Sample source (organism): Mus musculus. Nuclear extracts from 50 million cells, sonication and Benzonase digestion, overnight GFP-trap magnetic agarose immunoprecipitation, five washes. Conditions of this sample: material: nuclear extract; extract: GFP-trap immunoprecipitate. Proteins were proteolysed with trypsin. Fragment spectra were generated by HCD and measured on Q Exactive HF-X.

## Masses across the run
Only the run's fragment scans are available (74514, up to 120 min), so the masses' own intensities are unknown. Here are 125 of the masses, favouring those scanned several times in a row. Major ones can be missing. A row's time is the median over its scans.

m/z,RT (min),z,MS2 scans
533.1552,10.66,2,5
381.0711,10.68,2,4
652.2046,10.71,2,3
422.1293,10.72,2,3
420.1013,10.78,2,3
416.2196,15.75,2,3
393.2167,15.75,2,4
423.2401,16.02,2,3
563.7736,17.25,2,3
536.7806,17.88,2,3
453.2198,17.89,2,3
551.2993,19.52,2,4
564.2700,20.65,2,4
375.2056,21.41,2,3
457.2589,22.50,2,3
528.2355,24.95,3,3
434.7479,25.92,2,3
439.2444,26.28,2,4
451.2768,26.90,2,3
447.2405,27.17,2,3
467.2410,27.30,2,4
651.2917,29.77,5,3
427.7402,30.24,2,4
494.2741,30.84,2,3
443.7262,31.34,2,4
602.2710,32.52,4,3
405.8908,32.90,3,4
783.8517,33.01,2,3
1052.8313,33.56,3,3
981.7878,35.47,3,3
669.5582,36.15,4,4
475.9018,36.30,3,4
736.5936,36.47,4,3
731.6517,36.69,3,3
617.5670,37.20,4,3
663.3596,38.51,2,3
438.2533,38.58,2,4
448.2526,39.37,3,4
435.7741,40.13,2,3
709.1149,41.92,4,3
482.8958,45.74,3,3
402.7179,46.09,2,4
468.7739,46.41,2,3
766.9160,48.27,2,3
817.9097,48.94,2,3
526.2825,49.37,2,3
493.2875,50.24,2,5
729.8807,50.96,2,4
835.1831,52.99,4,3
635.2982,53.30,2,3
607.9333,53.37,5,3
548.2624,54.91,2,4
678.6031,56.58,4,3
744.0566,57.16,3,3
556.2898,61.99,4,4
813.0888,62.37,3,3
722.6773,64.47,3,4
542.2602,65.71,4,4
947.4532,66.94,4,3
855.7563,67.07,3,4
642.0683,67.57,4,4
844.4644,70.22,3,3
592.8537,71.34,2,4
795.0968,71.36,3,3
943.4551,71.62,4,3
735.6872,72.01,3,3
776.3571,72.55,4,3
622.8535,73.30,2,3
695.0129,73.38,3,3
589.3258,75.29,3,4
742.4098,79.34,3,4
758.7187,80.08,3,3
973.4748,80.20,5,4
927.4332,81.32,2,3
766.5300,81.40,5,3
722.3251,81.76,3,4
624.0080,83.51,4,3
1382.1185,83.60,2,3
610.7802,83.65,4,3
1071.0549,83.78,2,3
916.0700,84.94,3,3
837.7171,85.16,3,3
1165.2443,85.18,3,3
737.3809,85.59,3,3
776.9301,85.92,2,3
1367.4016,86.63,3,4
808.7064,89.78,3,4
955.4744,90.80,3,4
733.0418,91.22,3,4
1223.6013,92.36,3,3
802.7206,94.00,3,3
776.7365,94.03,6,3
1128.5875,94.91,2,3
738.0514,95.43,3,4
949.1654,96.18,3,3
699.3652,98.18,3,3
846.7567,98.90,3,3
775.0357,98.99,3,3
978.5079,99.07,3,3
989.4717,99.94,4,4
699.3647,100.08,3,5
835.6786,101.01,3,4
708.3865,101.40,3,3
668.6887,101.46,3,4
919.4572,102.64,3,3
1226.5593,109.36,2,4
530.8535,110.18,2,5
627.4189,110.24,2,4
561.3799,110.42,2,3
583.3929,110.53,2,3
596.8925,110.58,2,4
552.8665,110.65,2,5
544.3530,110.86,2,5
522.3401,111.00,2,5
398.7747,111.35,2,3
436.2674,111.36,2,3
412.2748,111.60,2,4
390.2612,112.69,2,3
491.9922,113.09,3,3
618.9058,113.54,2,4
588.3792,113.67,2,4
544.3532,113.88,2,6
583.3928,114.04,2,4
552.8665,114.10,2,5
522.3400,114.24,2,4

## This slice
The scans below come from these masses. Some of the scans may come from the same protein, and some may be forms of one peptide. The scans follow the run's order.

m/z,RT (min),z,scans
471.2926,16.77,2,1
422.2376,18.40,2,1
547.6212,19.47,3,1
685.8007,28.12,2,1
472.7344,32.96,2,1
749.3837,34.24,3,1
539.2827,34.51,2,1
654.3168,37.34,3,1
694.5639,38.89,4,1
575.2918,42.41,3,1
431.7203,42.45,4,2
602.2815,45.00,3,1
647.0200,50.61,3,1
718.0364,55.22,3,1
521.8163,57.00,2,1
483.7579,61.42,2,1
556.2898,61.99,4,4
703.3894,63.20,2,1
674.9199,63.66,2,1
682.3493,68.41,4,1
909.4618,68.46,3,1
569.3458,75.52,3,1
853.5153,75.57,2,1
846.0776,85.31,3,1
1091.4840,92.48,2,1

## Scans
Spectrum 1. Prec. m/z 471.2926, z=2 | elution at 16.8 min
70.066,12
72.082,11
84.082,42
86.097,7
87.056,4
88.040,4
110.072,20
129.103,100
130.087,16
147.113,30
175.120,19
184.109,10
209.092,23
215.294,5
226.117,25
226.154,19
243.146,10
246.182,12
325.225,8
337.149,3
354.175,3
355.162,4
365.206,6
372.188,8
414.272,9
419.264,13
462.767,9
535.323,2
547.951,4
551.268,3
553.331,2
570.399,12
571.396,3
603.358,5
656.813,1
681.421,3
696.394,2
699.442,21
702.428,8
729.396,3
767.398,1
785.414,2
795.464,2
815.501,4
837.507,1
Peak labels: {"129.103": "y1-H2O", "84.082": "K-NH3 immonium", "147.113": "y1", "226.117": "b2-NH3", "699.442": "y6", "130.087": "y1-NH3", "246.182": "y2", "570.399": "y5", "70.066": "P immonium", "72.082": "V immonium", "243.146": "b2", "414.272": "y7++", "372.188": "b3", "325.225": "int VPK", "355.162": "b3-NH3", "87.056": "a1", "681.421": "y6-H2O", "354.175": "b3-H2O", "795.464": "b7"}
Suggested sequence: NKEVPKVK
Estimated probability: 99%
Other possibilities: none

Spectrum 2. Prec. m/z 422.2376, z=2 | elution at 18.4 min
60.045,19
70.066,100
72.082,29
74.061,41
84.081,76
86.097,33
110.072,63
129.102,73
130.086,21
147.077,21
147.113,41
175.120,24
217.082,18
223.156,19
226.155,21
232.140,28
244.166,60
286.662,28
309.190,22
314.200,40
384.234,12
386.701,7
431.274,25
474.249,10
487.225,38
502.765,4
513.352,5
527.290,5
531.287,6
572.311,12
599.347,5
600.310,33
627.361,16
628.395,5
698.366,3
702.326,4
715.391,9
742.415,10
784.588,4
Peak labels: {"70.066": "P immonium", "84.081": "K-NH3 immonium", "129.102": "y1-H2O", "244.166": "y2", "74.061": "a1", "147.113": "y1", "314.200": "y5++", "487.225": "b4", "600.310": "b5", "86.097": "L/I immonium", "130.086": "y1-NH3", "226.155": "y2-H2O", "217.082": "b2", "384.234": "int NRL", "742.415": "y6", "513.352": "y4"}
Suggested sequence: TDNRLPK
Estimated probability: 99%
Other possibilities: none

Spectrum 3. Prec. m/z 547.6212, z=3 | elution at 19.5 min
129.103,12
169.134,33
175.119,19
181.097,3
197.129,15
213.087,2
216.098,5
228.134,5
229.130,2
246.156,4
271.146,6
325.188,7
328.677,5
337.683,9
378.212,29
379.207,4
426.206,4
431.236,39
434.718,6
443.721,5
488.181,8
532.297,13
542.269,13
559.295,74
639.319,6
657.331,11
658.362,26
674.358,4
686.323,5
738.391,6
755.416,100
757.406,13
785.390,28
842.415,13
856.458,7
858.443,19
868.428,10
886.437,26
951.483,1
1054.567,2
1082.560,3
Peak labels: {"755.416": "y7", "559.295": "y5", "431.236": "y4", "169.134": "int PV-CO", "378.212": "y7++", "785.390": "b7", "886.437": "b8", "658.362": "y6", "858.443": "a8", "175.119": "y1", "197.129": "int PV", "542.269": "y5-NH3", "657.331": "b6", "868.428": "b8-H2O", "856.458": "y8", "325.188": "int PVQ", "434.718": "b8-H2O++", "738.391": "y7-NH3", "639.319": "b6-H2O", "443.721": "b8++", "216.098": "int SQ", "228.134": "b2", "246.156": "y2", "1082.560": "b10", "229.130": "y2-NH3", "1054.567": "a10"}
Suggested sequence: VQRGESQTPVQGQAR
Estimated probability: 99%
Other possibilities: none

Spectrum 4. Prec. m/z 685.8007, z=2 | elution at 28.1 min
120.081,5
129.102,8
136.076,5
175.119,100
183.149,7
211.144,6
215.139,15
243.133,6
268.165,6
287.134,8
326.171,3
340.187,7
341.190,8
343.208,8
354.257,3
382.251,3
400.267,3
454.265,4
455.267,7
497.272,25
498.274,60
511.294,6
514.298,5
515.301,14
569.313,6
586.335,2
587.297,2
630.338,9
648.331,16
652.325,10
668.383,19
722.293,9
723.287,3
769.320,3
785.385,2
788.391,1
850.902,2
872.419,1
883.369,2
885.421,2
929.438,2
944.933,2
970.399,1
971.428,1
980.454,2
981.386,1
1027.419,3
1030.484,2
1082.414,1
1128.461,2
Peak labels: {"175.119": "y1", "215.139": "a2", "343.208": "y3", "243.133": "b2", "769.320": "y7", "326.171": "b3-H2O", "1027.419": "y10", "883.369": "y8", "1030.484": "y11-H3PO4", "785.385": "y8-H3PO4", "1128.461": "y11", "929.438": "y10-H3PO4", "970.399": "y9", "872.419": "y9-H3PO4"}
Suggested sequence: ELTGSNASTS(ph)PAR
Estimated probability: 65%
Other possibilities: ELTGSNAS(ph)TSPAR - 25%; ELTGSNAST(ph)SPAR - 5%
Localization is not certain.

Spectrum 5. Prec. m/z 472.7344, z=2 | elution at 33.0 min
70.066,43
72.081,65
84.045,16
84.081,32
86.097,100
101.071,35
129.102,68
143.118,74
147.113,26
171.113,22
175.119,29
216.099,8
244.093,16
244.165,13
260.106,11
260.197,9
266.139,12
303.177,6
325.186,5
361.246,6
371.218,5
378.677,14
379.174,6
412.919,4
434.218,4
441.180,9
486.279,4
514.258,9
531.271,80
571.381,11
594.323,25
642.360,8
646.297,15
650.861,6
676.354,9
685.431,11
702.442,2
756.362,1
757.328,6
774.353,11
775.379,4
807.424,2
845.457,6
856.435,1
Peak labels: {"86.097": "L/I immonium", "531.271": "y4", "143.118": "a2", "70.066": "P immonium", "101.071": "Q immonium", "175.119": "y1", "171.113": "b2", "84.045": "Q-NH3 immonium", "244.093": "int QD", "646.297": "y5", "378.677": "y6-H2O++", "266.139": "y4++", "260.106": "int MQ", "774.353": "y6", "216.099": "int QD-CO", "303.177": "y2", "757.328": "y6-NH3", "434.218": "y3"}
Suggested sequence: GLQDPMQR
Estimated probability: 99%
Other possibilities: none

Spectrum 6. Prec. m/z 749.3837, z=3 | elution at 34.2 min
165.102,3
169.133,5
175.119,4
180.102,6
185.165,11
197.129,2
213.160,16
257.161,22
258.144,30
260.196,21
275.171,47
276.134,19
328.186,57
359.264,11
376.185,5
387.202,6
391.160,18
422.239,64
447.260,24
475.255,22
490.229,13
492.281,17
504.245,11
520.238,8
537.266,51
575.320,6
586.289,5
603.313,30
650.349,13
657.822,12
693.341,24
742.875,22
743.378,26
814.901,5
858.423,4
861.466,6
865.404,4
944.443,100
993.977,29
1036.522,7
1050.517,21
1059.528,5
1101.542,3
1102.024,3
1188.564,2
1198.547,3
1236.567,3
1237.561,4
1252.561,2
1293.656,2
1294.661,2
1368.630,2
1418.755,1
Peak labels: {"944.443": "b20++", "328.186": "int DVL", "258.144": "int AVS", "993.977": "b21++", "743.378": "precursor-H2O+++", "693.341": "b14++", "742.875": "b15++", "260.196": "y2", "1050.517": "b22++", "213.160": "int VL", "650.349": "y15-H2O++", "657.822": "b13++", "185.165": "int VL-CO", "359.264": "y3", "861.466": "y9", "814.901": "b17++", "858.423": "b18++", "1198.547": "b12-NH3", "1418.755": "y16"}
Suggested sequence: ARADREETTGGAVAVSGSGDVLK
Estimated probability: 90%
Other possibilities: none

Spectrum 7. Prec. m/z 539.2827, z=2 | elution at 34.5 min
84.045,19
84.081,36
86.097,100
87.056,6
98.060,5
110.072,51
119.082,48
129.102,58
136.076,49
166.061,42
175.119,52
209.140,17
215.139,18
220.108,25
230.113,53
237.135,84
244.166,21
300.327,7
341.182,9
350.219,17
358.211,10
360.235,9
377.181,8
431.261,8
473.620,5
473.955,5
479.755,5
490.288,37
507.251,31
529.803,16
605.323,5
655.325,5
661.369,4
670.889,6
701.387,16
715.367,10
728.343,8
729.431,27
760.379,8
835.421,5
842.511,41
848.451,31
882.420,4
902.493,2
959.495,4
Peak labels: {"86.097": "L/I immonium", "129.102": "y1-H2O", "230.113": "b2", "84.081": "K-NH3 immonium", "848.451": "y7", "244.166": "y2", "84.045": "E-H2O immonium", "701.387": "y6", "358.211": "y3", "341.182": "y3-NH3", "377.181": "b3", "87.056": "N immonium", "479.755": "y8-H2O++"}
Suggested sequence: TQFLTENPK
Estimated probability: 98%
Other possibilities: none

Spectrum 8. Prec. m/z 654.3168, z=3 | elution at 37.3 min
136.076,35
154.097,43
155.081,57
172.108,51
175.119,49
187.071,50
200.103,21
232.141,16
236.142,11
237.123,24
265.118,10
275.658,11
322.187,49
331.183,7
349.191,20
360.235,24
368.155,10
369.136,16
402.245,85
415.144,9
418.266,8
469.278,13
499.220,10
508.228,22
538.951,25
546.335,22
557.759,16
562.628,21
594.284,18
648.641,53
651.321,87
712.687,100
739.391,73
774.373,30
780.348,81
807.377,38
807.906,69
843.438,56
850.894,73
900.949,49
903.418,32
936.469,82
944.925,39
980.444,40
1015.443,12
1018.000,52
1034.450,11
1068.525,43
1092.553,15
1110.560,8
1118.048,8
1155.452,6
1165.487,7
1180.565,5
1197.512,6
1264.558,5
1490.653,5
Peak labels: {"402.245": "y4", "780.348": "b14++", "648.641": "precursor-NH3+++", "175.119": "y1", "903.418": "y9", "774.373": "y8", "349.191": "b6++", "594.284": "b10++", "232.141": "y2", "236.142": "b4++", "1034.450": "y10", "1165.487": "y11", "1264.558": "y12", "1490.653": "y14"}
Suggested sequence: RTGRPEVMMEGAEDGLGR
Estimated probability: 99%
Other possibilities: none

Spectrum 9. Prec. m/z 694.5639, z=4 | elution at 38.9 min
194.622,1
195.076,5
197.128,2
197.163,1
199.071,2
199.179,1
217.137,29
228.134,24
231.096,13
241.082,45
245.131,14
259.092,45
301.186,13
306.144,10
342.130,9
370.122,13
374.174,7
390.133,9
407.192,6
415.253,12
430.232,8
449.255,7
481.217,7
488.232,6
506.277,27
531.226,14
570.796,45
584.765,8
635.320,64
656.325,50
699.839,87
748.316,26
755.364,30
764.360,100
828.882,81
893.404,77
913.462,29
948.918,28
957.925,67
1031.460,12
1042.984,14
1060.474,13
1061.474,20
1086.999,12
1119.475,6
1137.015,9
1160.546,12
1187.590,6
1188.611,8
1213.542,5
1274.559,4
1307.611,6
Peak labels: {"764.360": "y13++", "699.839": "y12++", "828.882": "y14++", "893.404": "y15++", "957.925": "y16++", "635.320": "y11++", "570.796": "y10++", "241.082": "int EE-H2O", "259.092": "int EE", "217.137": "a2", "948.918": "y16-H2O++", "506.277": "y9++", "748.316": "b7", "245.131": "b2", "1042.984": "y18++", "231.096": "int ET", "390.133": "int MEE", "1137.015": "y20++", "374.174": "b3", "449.255": "y8++", "1119.475": "b10", "194.622": "y3++"}
Suggested sequence: IMEETSGIEEEEEEENTTAVHGRR
Estimated probability: 99%
Other possibilities: none
Apparently also in the isolation window: SAFTMHVEAGHSAVPEEGPK [z=3] - y3 301.186, b3 306.144, b4 407.192, y4 430.232, y6 656.325, y9 913.462, b10 1031.460

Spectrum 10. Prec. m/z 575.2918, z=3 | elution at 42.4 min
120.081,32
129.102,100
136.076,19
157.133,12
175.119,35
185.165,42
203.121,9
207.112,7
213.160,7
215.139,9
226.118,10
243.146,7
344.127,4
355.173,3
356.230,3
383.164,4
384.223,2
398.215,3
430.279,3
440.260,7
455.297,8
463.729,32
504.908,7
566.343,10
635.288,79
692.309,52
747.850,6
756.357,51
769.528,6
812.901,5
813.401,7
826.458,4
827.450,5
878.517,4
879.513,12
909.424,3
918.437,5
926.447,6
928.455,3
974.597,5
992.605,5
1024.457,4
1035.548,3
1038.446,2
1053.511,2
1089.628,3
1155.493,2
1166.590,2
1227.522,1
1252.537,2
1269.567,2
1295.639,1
Peak labels: {"635.288": "y10++", "692.309": "y11++", "756.357": "y12++", "185.165": "a2", "175.119": "y1", "120.081": "F immonium", "463.729": "y7++", "455.297": "b4", "243.146": "int KN", "213.160": "b2", "813.401": "y13++ 13C", "926.447": "y7", "747.850": "y12-NH3++", "812.901": "y13++", "344.127": "int PMD", "1024.457": "y8-NH3", "928.455": "b8-NH3", "909.424": "y7-NH3", "356.230": "int IKN", "1269.567": "y10", "1252.537": "y10-NH3", "1155.493": "y9-NH3"}
Suggested sequence: VIKNPMDFSTMRER
Estimated probability: 90%
Other possibilities: none

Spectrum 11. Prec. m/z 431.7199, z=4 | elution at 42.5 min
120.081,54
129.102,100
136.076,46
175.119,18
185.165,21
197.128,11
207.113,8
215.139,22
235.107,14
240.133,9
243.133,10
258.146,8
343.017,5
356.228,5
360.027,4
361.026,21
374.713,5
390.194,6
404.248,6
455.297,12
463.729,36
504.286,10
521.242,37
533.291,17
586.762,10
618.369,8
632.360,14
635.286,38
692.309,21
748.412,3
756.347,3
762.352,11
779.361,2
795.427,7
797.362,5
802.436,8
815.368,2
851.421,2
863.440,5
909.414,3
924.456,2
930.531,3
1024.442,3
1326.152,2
Same neutral mass as scan 10, in a different charge state and at about the same time. Shared peaks include scan 10's b4, y1, y7++, y10++ and y11++.
Peak labels: {"120.081": "F immonium", "635.286": "y10++", "521.242": "y8++", "463.729": "y7++", "185.165": "a2", "692.309": "y11++", "175.119": "y1", "235.107": "int FS", "455.297": "b4", "762.352": "y6-NH3", "586.762": "y9++", "207.113": "int FS-CO", "390.194": "y6++", "356.228": "int IKN", "1024.442": "y8-NH3", "909.414": "y7-NH3"}
Suggested sequence: VIKNPMDFSTMRER
Estimated probability: 99%
Other possibilities: none

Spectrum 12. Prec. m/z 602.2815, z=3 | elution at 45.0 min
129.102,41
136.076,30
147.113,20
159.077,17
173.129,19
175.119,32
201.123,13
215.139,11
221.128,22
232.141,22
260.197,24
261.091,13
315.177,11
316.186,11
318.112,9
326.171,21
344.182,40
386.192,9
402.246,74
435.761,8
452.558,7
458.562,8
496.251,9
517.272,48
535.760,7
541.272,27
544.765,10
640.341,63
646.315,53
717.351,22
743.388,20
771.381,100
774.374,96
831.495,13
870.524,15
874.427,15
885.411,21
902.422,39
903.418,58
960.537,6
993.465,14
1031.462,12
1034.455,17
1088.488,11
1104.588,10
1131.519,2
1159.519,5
Relative to scan 8, the neutral mass is about 156.11 Da lighter. Shared peaks include that scan's y1, y2, y4, y8, y9 and y10.
Peak labels: {"771.381": "b7", "774.374": "y8", "402.246": "y4", "640.341": "b6", "903.418": "y9", "646.315": "y6", "517.272": "y5", "902.422": "b8", "175.119": "y1", "541.272": "b5", "717.351": "y7", "232.141": "y2", "326.171": "int PEV", "743.388": "a7", "1034.455": "y10", "159.077": "b2", "874.427": "a8", "261.091": "int ME", "1031.462": "b9", "1088.488": "b10", "315.177": "b3", "386.192": "b7++", "318.112": "int MEG", "1159.519": "b11"}
Suggested sequence: TGRPEVMMEGAEDGLGR
Estimated probability: 99%
Other possibilities: none

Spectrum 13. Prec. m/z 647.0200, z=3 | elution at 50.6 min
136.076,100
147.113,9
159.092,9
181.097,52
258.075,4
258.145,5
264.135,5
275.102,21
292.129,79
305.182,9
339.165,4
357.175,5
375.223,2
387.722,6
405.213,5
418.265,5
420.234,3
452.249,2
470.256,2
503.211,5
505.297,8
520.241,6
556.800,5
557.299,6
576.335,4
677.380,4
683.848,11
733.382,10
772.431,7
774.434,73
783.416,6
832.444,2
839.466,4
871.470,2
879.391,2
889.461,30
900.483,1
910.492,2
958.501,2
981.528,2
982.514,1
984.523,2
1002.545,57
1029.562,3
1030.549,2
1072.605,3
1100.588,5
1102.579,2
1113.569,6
Peak labels: {"136.076": "Y immonium", "683.848": "b11++", "733.382": "b12++", "147.113": "y1", "159.092": "W immonium", "772.431": "b6", "258.145": "y2-H2O", "1100.588": "b9", "839.466": "y7", "1029.562": "b8", "420.234": "y7++", "958.501": "b7", "375.223": "y3", "981.528": "y9", "910.492": "y8", "832.444": "b14++"}
Suggested sequence: YLREPLWAAHEVVVEK
Estimated probability: 99%
Other possibilities: none
Apparently also in the isolation window: YQLDPTASISAK [z=2] - b2 292.129, y3 305.182, b3 405.213, y4 418.265, y5 505.297, b4 520.241, y6 576.335, y7 677.380, y8 774.434, y9 889.461, y10 1002.545

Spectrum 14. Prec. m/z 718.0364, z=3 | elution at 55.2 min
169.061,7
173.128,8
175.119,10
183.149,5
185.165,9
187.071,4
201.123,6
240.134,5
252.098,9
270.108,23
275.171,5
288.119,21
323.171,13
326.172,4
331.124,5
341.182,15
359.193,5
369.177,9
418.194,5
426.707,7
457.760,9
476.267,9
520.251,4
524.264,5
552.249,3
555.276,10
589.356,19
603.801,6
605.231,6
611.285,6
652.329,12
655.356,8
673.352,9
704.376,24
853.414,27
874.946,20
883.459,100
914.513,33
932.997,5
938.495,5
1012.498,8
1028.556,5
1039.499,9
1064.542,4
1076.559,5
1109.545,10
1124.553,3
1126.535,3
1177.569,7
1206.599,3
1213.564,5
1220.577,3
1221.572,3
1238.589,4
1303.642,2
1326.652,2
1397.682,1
Peak labels: {"883.459": "y15++", "914.513": "y8", "704.376": "y6", "270.108": "b3-H2O", "288.119": "b3", "874.946": "y15-NH3++", "175.119": "y1", "369.177": "b4-H2O", "457.760": "y8++", "476.267": "y4", "173.128": "int TV-CO", "169.061": "b2-H2O", "201.123": "int TV", "611.285": "b11-NH3++", "932.997": "y16++", "1028.556": "y9", "187.071": "b2", "1238.589": "b11", "326.172": "int PLD", "1221.572": "b11-NH3", "1220.577": "b11-H2O", "1124.553": "b10"}
Suggested sequence: EGTVPQRQNNNPLDLAVMR
Estimated probability: 99%
Other possibilities: none

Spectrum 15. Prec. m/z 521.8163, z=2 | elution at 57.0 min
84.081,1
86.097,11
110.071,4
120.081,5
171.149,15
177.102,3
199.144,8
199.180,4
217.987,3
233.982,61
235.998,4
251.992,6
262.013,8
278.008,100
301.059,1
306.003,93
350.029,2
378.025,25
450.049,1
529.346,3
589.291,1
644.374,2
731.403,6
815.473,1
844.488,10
Peak labels: {"171.149": "a2", "86.097": "L/I immonium", "844.488": "y7", "199.144": "b2", "731.403": "y6", "529.346": "y4", "644.374": "y5"}
Suggested sequence: VVLSDLQIR
Estimated probability: 90%
Other possibilities: none

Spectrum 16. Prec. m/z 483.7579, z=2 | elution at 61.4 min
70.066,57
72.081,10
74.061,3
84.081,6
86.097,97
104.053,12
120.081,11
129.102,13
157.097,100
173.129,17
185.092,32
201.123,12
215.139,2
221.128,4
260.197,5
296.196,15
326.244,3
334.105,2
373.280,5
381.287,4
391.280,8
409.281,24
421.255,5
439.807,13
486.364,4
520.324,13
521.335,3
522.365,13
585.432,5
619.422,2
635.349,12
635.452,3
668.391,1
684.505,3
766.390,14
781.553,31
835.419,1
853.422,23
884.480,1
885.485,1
Peak labels: {"86.097": "L/I immonium", "853.422": "y7", "173.129": "a2", "766.390": "y6", "520.324": "y4", "104.053": "M immonium", "635.349": "y5", "201.123": "b2", "120.081": "F immonium", "72.081": "V immonium", "421.255": "y3", "334.105": "int SMD", "835.419": "y7-H2O"}
Suggested sequence: ISMDVFVR
Estimated probability: 99%
Other possibilities: none
Apparently also in the isolation window: SPPVVLILK [z=2] - b2 185.092, y2 260.197, y3 373.280, y4 486.364, y5 585.432, y6 684.505, y7 781.553

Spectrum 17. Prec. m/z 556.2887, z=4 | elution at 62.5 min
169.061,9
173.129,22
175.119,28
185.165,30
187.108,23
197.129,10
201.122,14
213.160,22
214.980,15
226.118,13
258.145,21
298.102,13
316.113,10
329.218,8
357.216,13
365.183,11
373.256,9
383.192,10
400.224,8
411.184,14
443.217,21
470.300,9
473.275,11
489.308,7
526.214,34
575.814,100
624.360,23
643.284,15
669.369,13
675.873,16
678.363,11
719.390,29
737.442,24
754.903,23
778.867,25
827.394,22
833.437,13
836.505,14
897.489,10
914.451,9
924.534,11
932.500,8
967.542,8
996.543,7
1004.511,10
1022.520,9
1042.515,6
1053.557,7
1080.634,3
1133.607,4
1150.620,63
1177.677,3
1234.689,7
Peak labels: {"575.814": "y9++", "1150.620": "y9", "526.214": "b5-H2O", "719.390": "y12++", "754.903": "y13++", "173.129": "int SI-CO", "258.145": "y2-H2O", "675.873": "y11++", "643.284": "b6", "411.184": "b4-H2O", "201.122": "int SI", "298.102": "b3-H2O", "924.534": "y7", "316.113": "b3", "897.489": "y16++", "169.061": "b2-H2O", "1053.557": "y8", "1133.607": "y9-NH3"}
Suggested sequence: EGEIDVAASSIPELERHIEK
Estimated probability: 90%
Other possibilities: none

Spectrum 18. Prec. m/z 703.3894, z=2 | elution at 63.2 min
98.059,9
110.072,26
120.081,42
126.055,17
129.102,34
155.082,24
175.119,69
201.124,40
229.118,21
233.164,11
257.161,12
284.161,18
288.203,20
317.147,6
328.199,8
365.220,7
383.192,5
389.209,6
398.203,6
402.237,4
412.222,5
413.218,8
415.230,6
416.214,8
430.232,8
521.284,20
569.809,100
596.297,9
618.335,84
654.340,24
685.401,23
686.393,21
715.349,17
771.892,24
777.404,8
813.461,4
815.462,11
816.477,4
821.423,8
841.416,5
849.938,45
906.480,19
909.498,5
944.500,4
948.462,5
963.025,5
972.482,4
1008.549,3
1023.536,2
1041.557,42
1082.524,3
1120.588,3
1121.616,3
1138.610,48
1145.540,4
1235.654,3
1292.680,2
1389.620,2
Peak labels: {"569.809": "y10++", "618.335": "y11++", "175.119": "y1", "1138.610": "y10", "1041.557": "y9", "201.124": "int VE-CO", "155.082": "int GP", "229.118": "int VE", "288.203": "y2", "521.284": "y9++", "815.462": "y7", "365.220": "b4", "944.500": "y8", "1235.654": "y11", "1292.680": "y12"}
Suggested sequence: LGPPPEGELVELR
Estimated probability: 99%
Other possibilities: none

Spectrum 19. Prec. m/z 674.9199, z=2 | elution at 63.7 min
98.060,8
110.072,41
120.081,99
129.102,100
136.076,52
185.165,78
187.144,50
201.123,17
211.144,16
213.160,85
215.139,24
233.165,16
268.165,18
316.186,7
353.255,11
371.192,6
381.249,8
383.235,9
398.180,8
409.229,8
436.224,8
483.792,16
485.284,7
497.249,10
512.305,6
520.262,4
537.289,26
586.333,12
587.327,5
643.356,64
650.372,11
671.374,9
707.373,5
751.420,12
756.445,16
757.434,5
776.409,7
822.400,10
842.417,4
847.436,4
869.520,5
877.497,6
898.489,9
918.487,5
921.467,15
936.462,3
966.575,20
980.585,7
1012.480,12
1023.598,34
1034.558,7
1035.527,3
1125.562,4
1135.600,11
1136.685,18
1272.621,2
Peak labels: {"129.102": "y1-H2O", "213.160": "b2", "185.165": "a2", "643.356": "y5", "136.076": "Y immonium", "110.072": "H immonium", "1023.598": "y9", "966.575": "y8", "1136.685": "y10", "268.165": "int LGP", "483.792": "y8++", "211.144": "int PL", "756.445": "y6", "497.249": "int PYHV", "383.235": "y3", "398.180": "int PYH", "381.249": "int LLGP", "512.305": "y9++", "869.520": "y7"}
Suggested sequence: VLLGPLLPYHVK
Estimated probability: 99%
Other possibilities: none

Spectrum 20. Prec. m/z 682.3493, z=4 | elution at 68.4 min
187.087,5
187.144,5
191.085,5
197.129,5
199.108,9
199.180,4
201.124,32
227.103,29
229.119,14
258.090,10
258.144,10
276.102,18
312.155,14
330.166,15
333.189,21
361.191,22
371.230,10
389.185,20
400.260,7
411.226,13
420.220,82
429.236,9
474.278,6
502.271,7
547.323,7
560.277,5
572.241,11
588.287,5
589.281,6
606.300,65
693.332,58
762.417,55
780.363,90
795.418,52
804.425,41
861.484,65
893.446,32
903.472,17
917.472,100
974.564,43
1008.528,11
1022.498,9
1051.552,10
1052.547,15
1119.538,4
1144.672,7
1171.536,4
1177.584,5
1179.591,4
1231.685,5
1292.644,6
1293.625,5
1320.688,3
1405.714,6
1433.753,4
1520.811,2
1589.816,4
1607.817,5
Peak labels: {"917.472": "b17++", "780.363": "y7", "420.220": "y4", "606.300": "y5", "693.332": "y6", "795.418": "b15-H2O++", "804.425": "b15++", "201.124": "a2", "893.446": "y8", "227.103": "int PE", "333.189": "y3", "330.166": "b3", "312.155": "b3-H2O", "229.119": "b2", "411.226": "b4-H2O", "1008.528": "b19-H2O++", "1051.552": "b9", "199.108": "int PT", "1022.498": "y9", "429.236": "b4", "589.281": "y5-NH3", "560.277": "y10++", "588.287": "y5-H2O", "1119.538": "y10", "1589.816": "b15-H2O", "1320.688": "b12", "1520.811": "b14"}
Suggested sequence: DLTVLDHTRPTALSSPELSSWSASR
Estimated probability: 99%
Other possibilities: none

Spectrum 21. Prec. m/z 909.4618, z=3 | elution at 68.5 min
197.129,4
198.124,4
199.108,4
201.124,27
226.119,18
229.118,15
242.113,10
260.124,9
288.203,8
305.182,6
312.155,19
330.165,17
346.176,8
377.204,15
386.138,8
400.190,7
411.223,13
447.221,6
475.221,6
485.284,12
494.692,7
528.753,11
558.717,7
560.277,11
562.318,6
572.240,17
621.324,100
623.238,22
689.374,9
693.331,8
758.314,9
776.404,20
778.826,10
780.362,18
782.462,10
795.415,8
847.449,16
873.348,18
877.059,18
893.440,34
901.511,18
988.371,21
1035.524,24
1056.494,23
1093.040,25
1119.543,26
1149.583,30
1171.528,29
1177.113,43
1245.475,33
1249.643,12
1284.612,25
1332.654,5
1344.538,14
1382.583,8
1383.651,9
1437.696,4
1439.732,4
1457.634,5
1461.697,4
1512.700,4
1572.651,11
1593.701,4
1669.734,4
The same neutral mass as scan 20, in a different charge state and at about the same time. Shared peaks include scan 20's b2, b3, y6, y7, y8, y10 and y10++.
Peak labels: {"893.440": "y8", "1149.583": "y21++", "201.124": "a2", "1119.543": "y10", "1093.040": "y20++", "1035.524": "y19++", "776.404": "b7-H2O", "312.155": "b3-H2O", "780.362": "y7", "330.165": "b3", "229.118": "b2", "411.223": "b4-H2O", "1249.643": "b11", "560.277": "y10++", "795.415": "b15-H2O++", "693.331": "y6", "447.221": "y8++"}
Suggested sequence: DLTVLDHTRPTALSSPELSSWSASR
Estimated probability: 90%
Other possibilities: none

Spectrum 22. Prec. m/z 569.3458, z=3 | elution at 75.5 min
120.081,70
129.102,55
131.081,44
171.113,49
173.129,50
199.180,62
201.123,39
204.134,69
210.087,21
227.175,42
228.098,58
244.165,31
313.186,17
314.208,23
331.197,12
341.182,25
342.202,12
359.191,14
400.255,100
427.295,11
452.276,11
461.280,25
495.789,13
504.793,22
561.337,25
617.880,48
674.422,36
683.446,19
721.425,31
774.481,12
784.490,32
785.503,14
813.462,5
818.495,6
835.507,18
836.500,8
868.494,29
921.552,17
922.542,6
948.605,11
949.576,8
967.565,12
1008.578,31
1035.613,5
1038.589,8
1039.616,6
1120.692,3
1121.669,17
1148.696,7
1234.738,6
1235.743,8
Peak labels: {"400.255": "y4", "204.134": "y2", "199.180": "int LI-CO", "228.098": "b3-H2O", "129.102": "y1-H2O", "173.129": "int SL-CO", "171.113": "int LG", "617.880": "y12++", "131.081": "a2", "227.175": "int LI", "201.123": "int SL", "674.422": "y13++", "784.490": "y8", "1008.578": "y10", "561.337": "y11++", "341.182": "b4-H2O", "461.280": "y9++", "314.208": "int SLI", "504.793": "y10++", "683.446": "y7", "921.552": "y9", "1121.669": "y11", "359.191": "b4", "495.789": "y10-H2O++", "331.197": "a4", "774.481": "y15++", "427.295": "int SLIL", "452.276": "y9-H2O++", "1235.743": "y12 13C", "1234.738": "y12", "922.542": "b9"}
Suggested sequence: ASSLILLSHTLGLPVGK
Estimated probability: 99%
Other possibilities: none

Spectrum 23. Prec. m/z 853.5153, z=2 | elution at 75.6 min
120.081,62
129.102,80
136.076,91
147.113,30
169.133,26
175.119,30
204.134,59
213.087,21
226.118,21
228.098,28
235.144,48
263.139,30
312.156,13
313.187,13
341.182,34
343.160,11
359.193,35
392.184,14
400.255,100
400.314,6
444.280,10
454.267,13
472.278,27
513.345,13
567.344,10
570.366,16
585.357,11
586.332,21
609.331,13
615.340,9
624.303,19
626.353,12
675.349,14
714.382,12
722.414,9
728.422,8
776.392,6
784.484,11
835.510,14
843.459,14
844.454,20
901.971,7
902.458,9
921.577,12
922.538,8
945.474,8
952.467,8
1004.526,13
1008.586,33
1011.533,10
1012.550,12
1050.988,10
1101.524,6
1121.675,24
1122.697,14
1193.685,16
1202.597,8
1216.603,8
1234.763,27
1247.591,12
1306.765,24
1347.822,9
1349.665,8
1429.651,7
Same neutral mass as scan 22, in a different charge state and at about the same time. Recurring here: that scan's b4, b9, y2, y4, y8, y10, y11 and y12.
Peak labels: {"400.255": "y4", "129.102": "y1-H2O", "204.134": "y2", "359.193": "b4", "341.182": "b4-H2O", "1008.586": "y10", "147.113": "y1", "228.098": "b3-H2O", "1234.763": "y12", "472.278": "b5", "1121.675": "y11", "1306.765": "b13", "1193.685": "b12", "570.366": "y6", "454.267": "b5-H2O", "513.345": "y5", "784.484": "y8", "585.357": "b6", "444.280": "a5", "567.344": "b6-H2O", "1347.822": "y13", "922.538": "b9"}
Suggested sequence: ASSLILLSHTLGLPVGK
Estimated probability: 99%
Other possibilities: none

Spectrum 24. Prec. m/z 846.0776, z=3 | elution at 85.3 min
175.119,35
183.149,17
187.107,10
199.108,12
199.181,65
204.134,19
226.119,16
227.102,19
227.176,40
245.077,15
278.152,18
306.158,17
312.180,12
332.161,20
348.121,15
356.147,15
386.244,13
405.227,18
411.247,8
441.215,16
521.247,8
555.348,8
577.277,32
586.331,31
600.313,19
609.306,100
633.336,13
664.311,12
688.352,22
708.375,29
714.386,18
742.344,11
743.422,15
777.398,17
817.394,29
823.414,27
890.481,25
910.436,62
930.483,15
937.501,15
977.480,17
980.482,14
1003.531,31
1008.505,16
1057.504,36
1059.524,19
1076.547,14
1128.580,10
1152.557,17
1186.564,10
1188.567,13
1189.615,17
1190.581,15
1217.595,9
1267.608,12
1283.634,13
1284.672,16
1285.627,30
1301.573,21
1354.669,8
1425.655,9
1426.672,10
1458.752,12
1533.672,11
Peak labels: {"609.306": "y5", "199.181": "a2", "910.436": "y8", "227.176": "b2", "1057.504": "y9", "708.375": "y6", "890.481": "b7", "1301.573": "y11", "332.161": "int PAY", "278.152": "y2", "441.215": "y3", "743.422": "b6", "348.121": "int TMD", "1533.672": "y13"}
Suggested sequence: IIKEMQFITMDEFSDVPAYMK
Estimated probability: 99%
Other possibilities: none
Apparently also in the isolation window: KDVLVATDVASKGLDFPAIQHVINYDMPEEIENYVHR [z=5] - y1 175.119, y2 312.180, y3 411.247, b5 555.348, y5 688.352, y6 817.394, y7 930.483, y8 1059.524, y9 1188.567

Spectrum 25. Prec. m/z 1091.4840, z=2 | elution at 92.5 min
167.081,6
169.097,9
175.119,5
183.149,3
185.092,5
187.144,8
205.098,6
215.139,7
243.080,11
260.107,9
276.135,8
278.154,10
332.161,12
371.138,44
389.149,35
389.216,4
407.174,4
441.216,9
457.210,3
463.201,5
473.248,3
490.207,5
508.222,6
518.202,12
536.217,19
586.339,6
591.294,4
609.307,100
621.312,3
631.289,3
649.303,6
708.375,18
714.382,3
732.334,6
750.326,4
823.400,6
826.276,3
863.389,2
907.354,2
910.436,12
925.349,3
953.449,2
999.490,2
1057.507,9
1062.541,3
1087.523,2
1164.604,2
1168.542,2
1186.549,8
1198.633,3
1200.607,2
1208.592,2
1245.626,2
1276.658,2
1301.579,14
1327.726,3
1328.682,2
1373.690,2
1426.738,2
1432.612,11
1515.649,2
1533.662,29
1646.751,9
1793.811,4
Against scan 24, this peptide measures about 354.26 Da lighter. The peaks in common include scan 24's y2, y3, y5, y6, y8, y9, y11 and y13. Moved by the same mass: scan 24's b7 to 536.217 (b4 here).
Peak labels: {"609.307": "y5", "371.138": "b3-H2O", "389.149": "b3", "1533.662": "y13", "536.217": "b4", "708.375": "y6", "1301.579": "y11", "910.436": "y8", "332.161": "int PAY", "518.202": "b4-H2O", "243.080": "b2-H2O", "1432.612": "y12", "278.154": "y2", "441.216": "y3", "1057.507": "y9", "1646.751": "y14", "260.107": "int MQ", "169.097": "int PA", "276.135": "int QF", "1186.549": "y10", "187.144": "int IT-CO", "215.139": "int IT", "732.334": "b6-H2O", "649.303": "b5", "508.222": "a4", "823.400": "y7", "463.201": "int PAYM", "407.174": "int MQF", "1793.811": "y15", "389.216": "int QFI", "631.289": "b5-H2O", "1515.649": "y13-H2O", "1168.542": "y10-H2O", "863.389": "b7-H2O"}
Suggested sequence: EMQFITMDEFSDVPAYMK
Estimated probability: 99%
Other possibilities: none

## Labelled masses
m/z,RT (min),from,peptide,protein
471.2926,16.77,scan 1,NKEVPKVK,Baz2a
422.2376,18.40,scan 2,TDNRLPK,Baz2a
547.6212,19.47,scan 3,VQRGESQTPVQGQAR,Baz2a
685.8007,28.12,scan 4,ELTGSNASTS(ph)PAR (site uncertain),Baz2a
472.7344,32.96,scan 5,GLQDPMQR,Haus5
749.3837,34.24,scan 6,ARADREETTGGAVAVSGSGDVLK,Baz2a
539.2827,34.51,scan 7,TQFLTENPK,Pms1
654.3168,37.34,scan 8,RTGRPEVMMEGAEDGLGR,Baz2a
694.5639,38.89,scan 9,IMEETSGIEEEEEEENTTAVHGRR,Baz2a
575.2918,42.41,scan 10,VIKNPMDFSTMRER,Baz2a
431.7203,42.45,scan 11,VIKNPMDFSTMRER,Baz2a
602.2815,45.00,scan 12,TGRPEVMMEGAEDGLGR,Baz2a
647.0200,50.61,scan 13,YLREPLWAAHEVVVEK,Baz2a
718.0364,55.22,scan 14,EGTVPQRQNNNPLDLAVMR,Baz2a
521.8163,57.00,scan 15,VVLSDLQIR,Baz2a
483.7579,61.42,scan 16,ISMDVFVR,Kdm4b (or a close relative)
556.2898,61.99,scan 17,EGEIDVAASSIPELERHIEK,Baz2a
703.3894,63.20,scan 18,LGPPPEGELVELR,Kdm4b
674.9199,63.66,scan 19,VLLGPLLPYHVK,Haus5
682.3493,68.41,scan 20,DLTVLDHTRPTALSSPELSSWSASR,Kdm4b
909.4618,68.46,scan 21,DLTVLDHTRPTALSSPELSSWSASR,Kdm4b
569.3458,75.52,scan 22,ASSLILLSHTLGLPVGK,Haus5
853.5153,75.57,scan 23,ASSLILLSHTLGLPVGK,Haus5
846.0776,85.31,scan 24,IIKEMQFITMDEFSDVPAYMK,Ska1
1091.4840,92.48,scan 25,EMQFITMDEFSDVPAYMK,Ska1

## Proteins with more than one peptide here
- Scans 1, 2, 3, 4, 6, 8, 9, 10, 11, 12, 13, 14, 15 and 17: 13 peptides of Bromodomain adjacent to zinc finger domain protein 2A (Baz2a, Q91YE5). These scans cover residues 513-535, 655-662, 680-686, 713-727, 1014-1031, 1037-1060, 1064-1083, 1165-1177, 1514-1522, 1557-1575, 1587-1602 and 1817-1830 of its 1889 residues.
- Scans 5, 19, 22 and 23: 3 peptides of HAUS augmin-like complex subunit 5 (Haus5, Q9D786). These scans cover residues 142-149, 457-468 and 490-506 of its 619 residues.
- Scans 16, 18, 20 and 21: 3 peptides of Lysine-specific demethylase 4B (Kdm4b, Q91VY5). These scans cover residues 316-323, 338-362 and 962-974 of its 1086 residues. 1 of the peptides could also come from a close relative.
- Scans 24 and 25: 2 peptides of SKA complex subunit 1 (Ska1, Q9CPV1). These scans cover residues 132-152 of its 254 residues.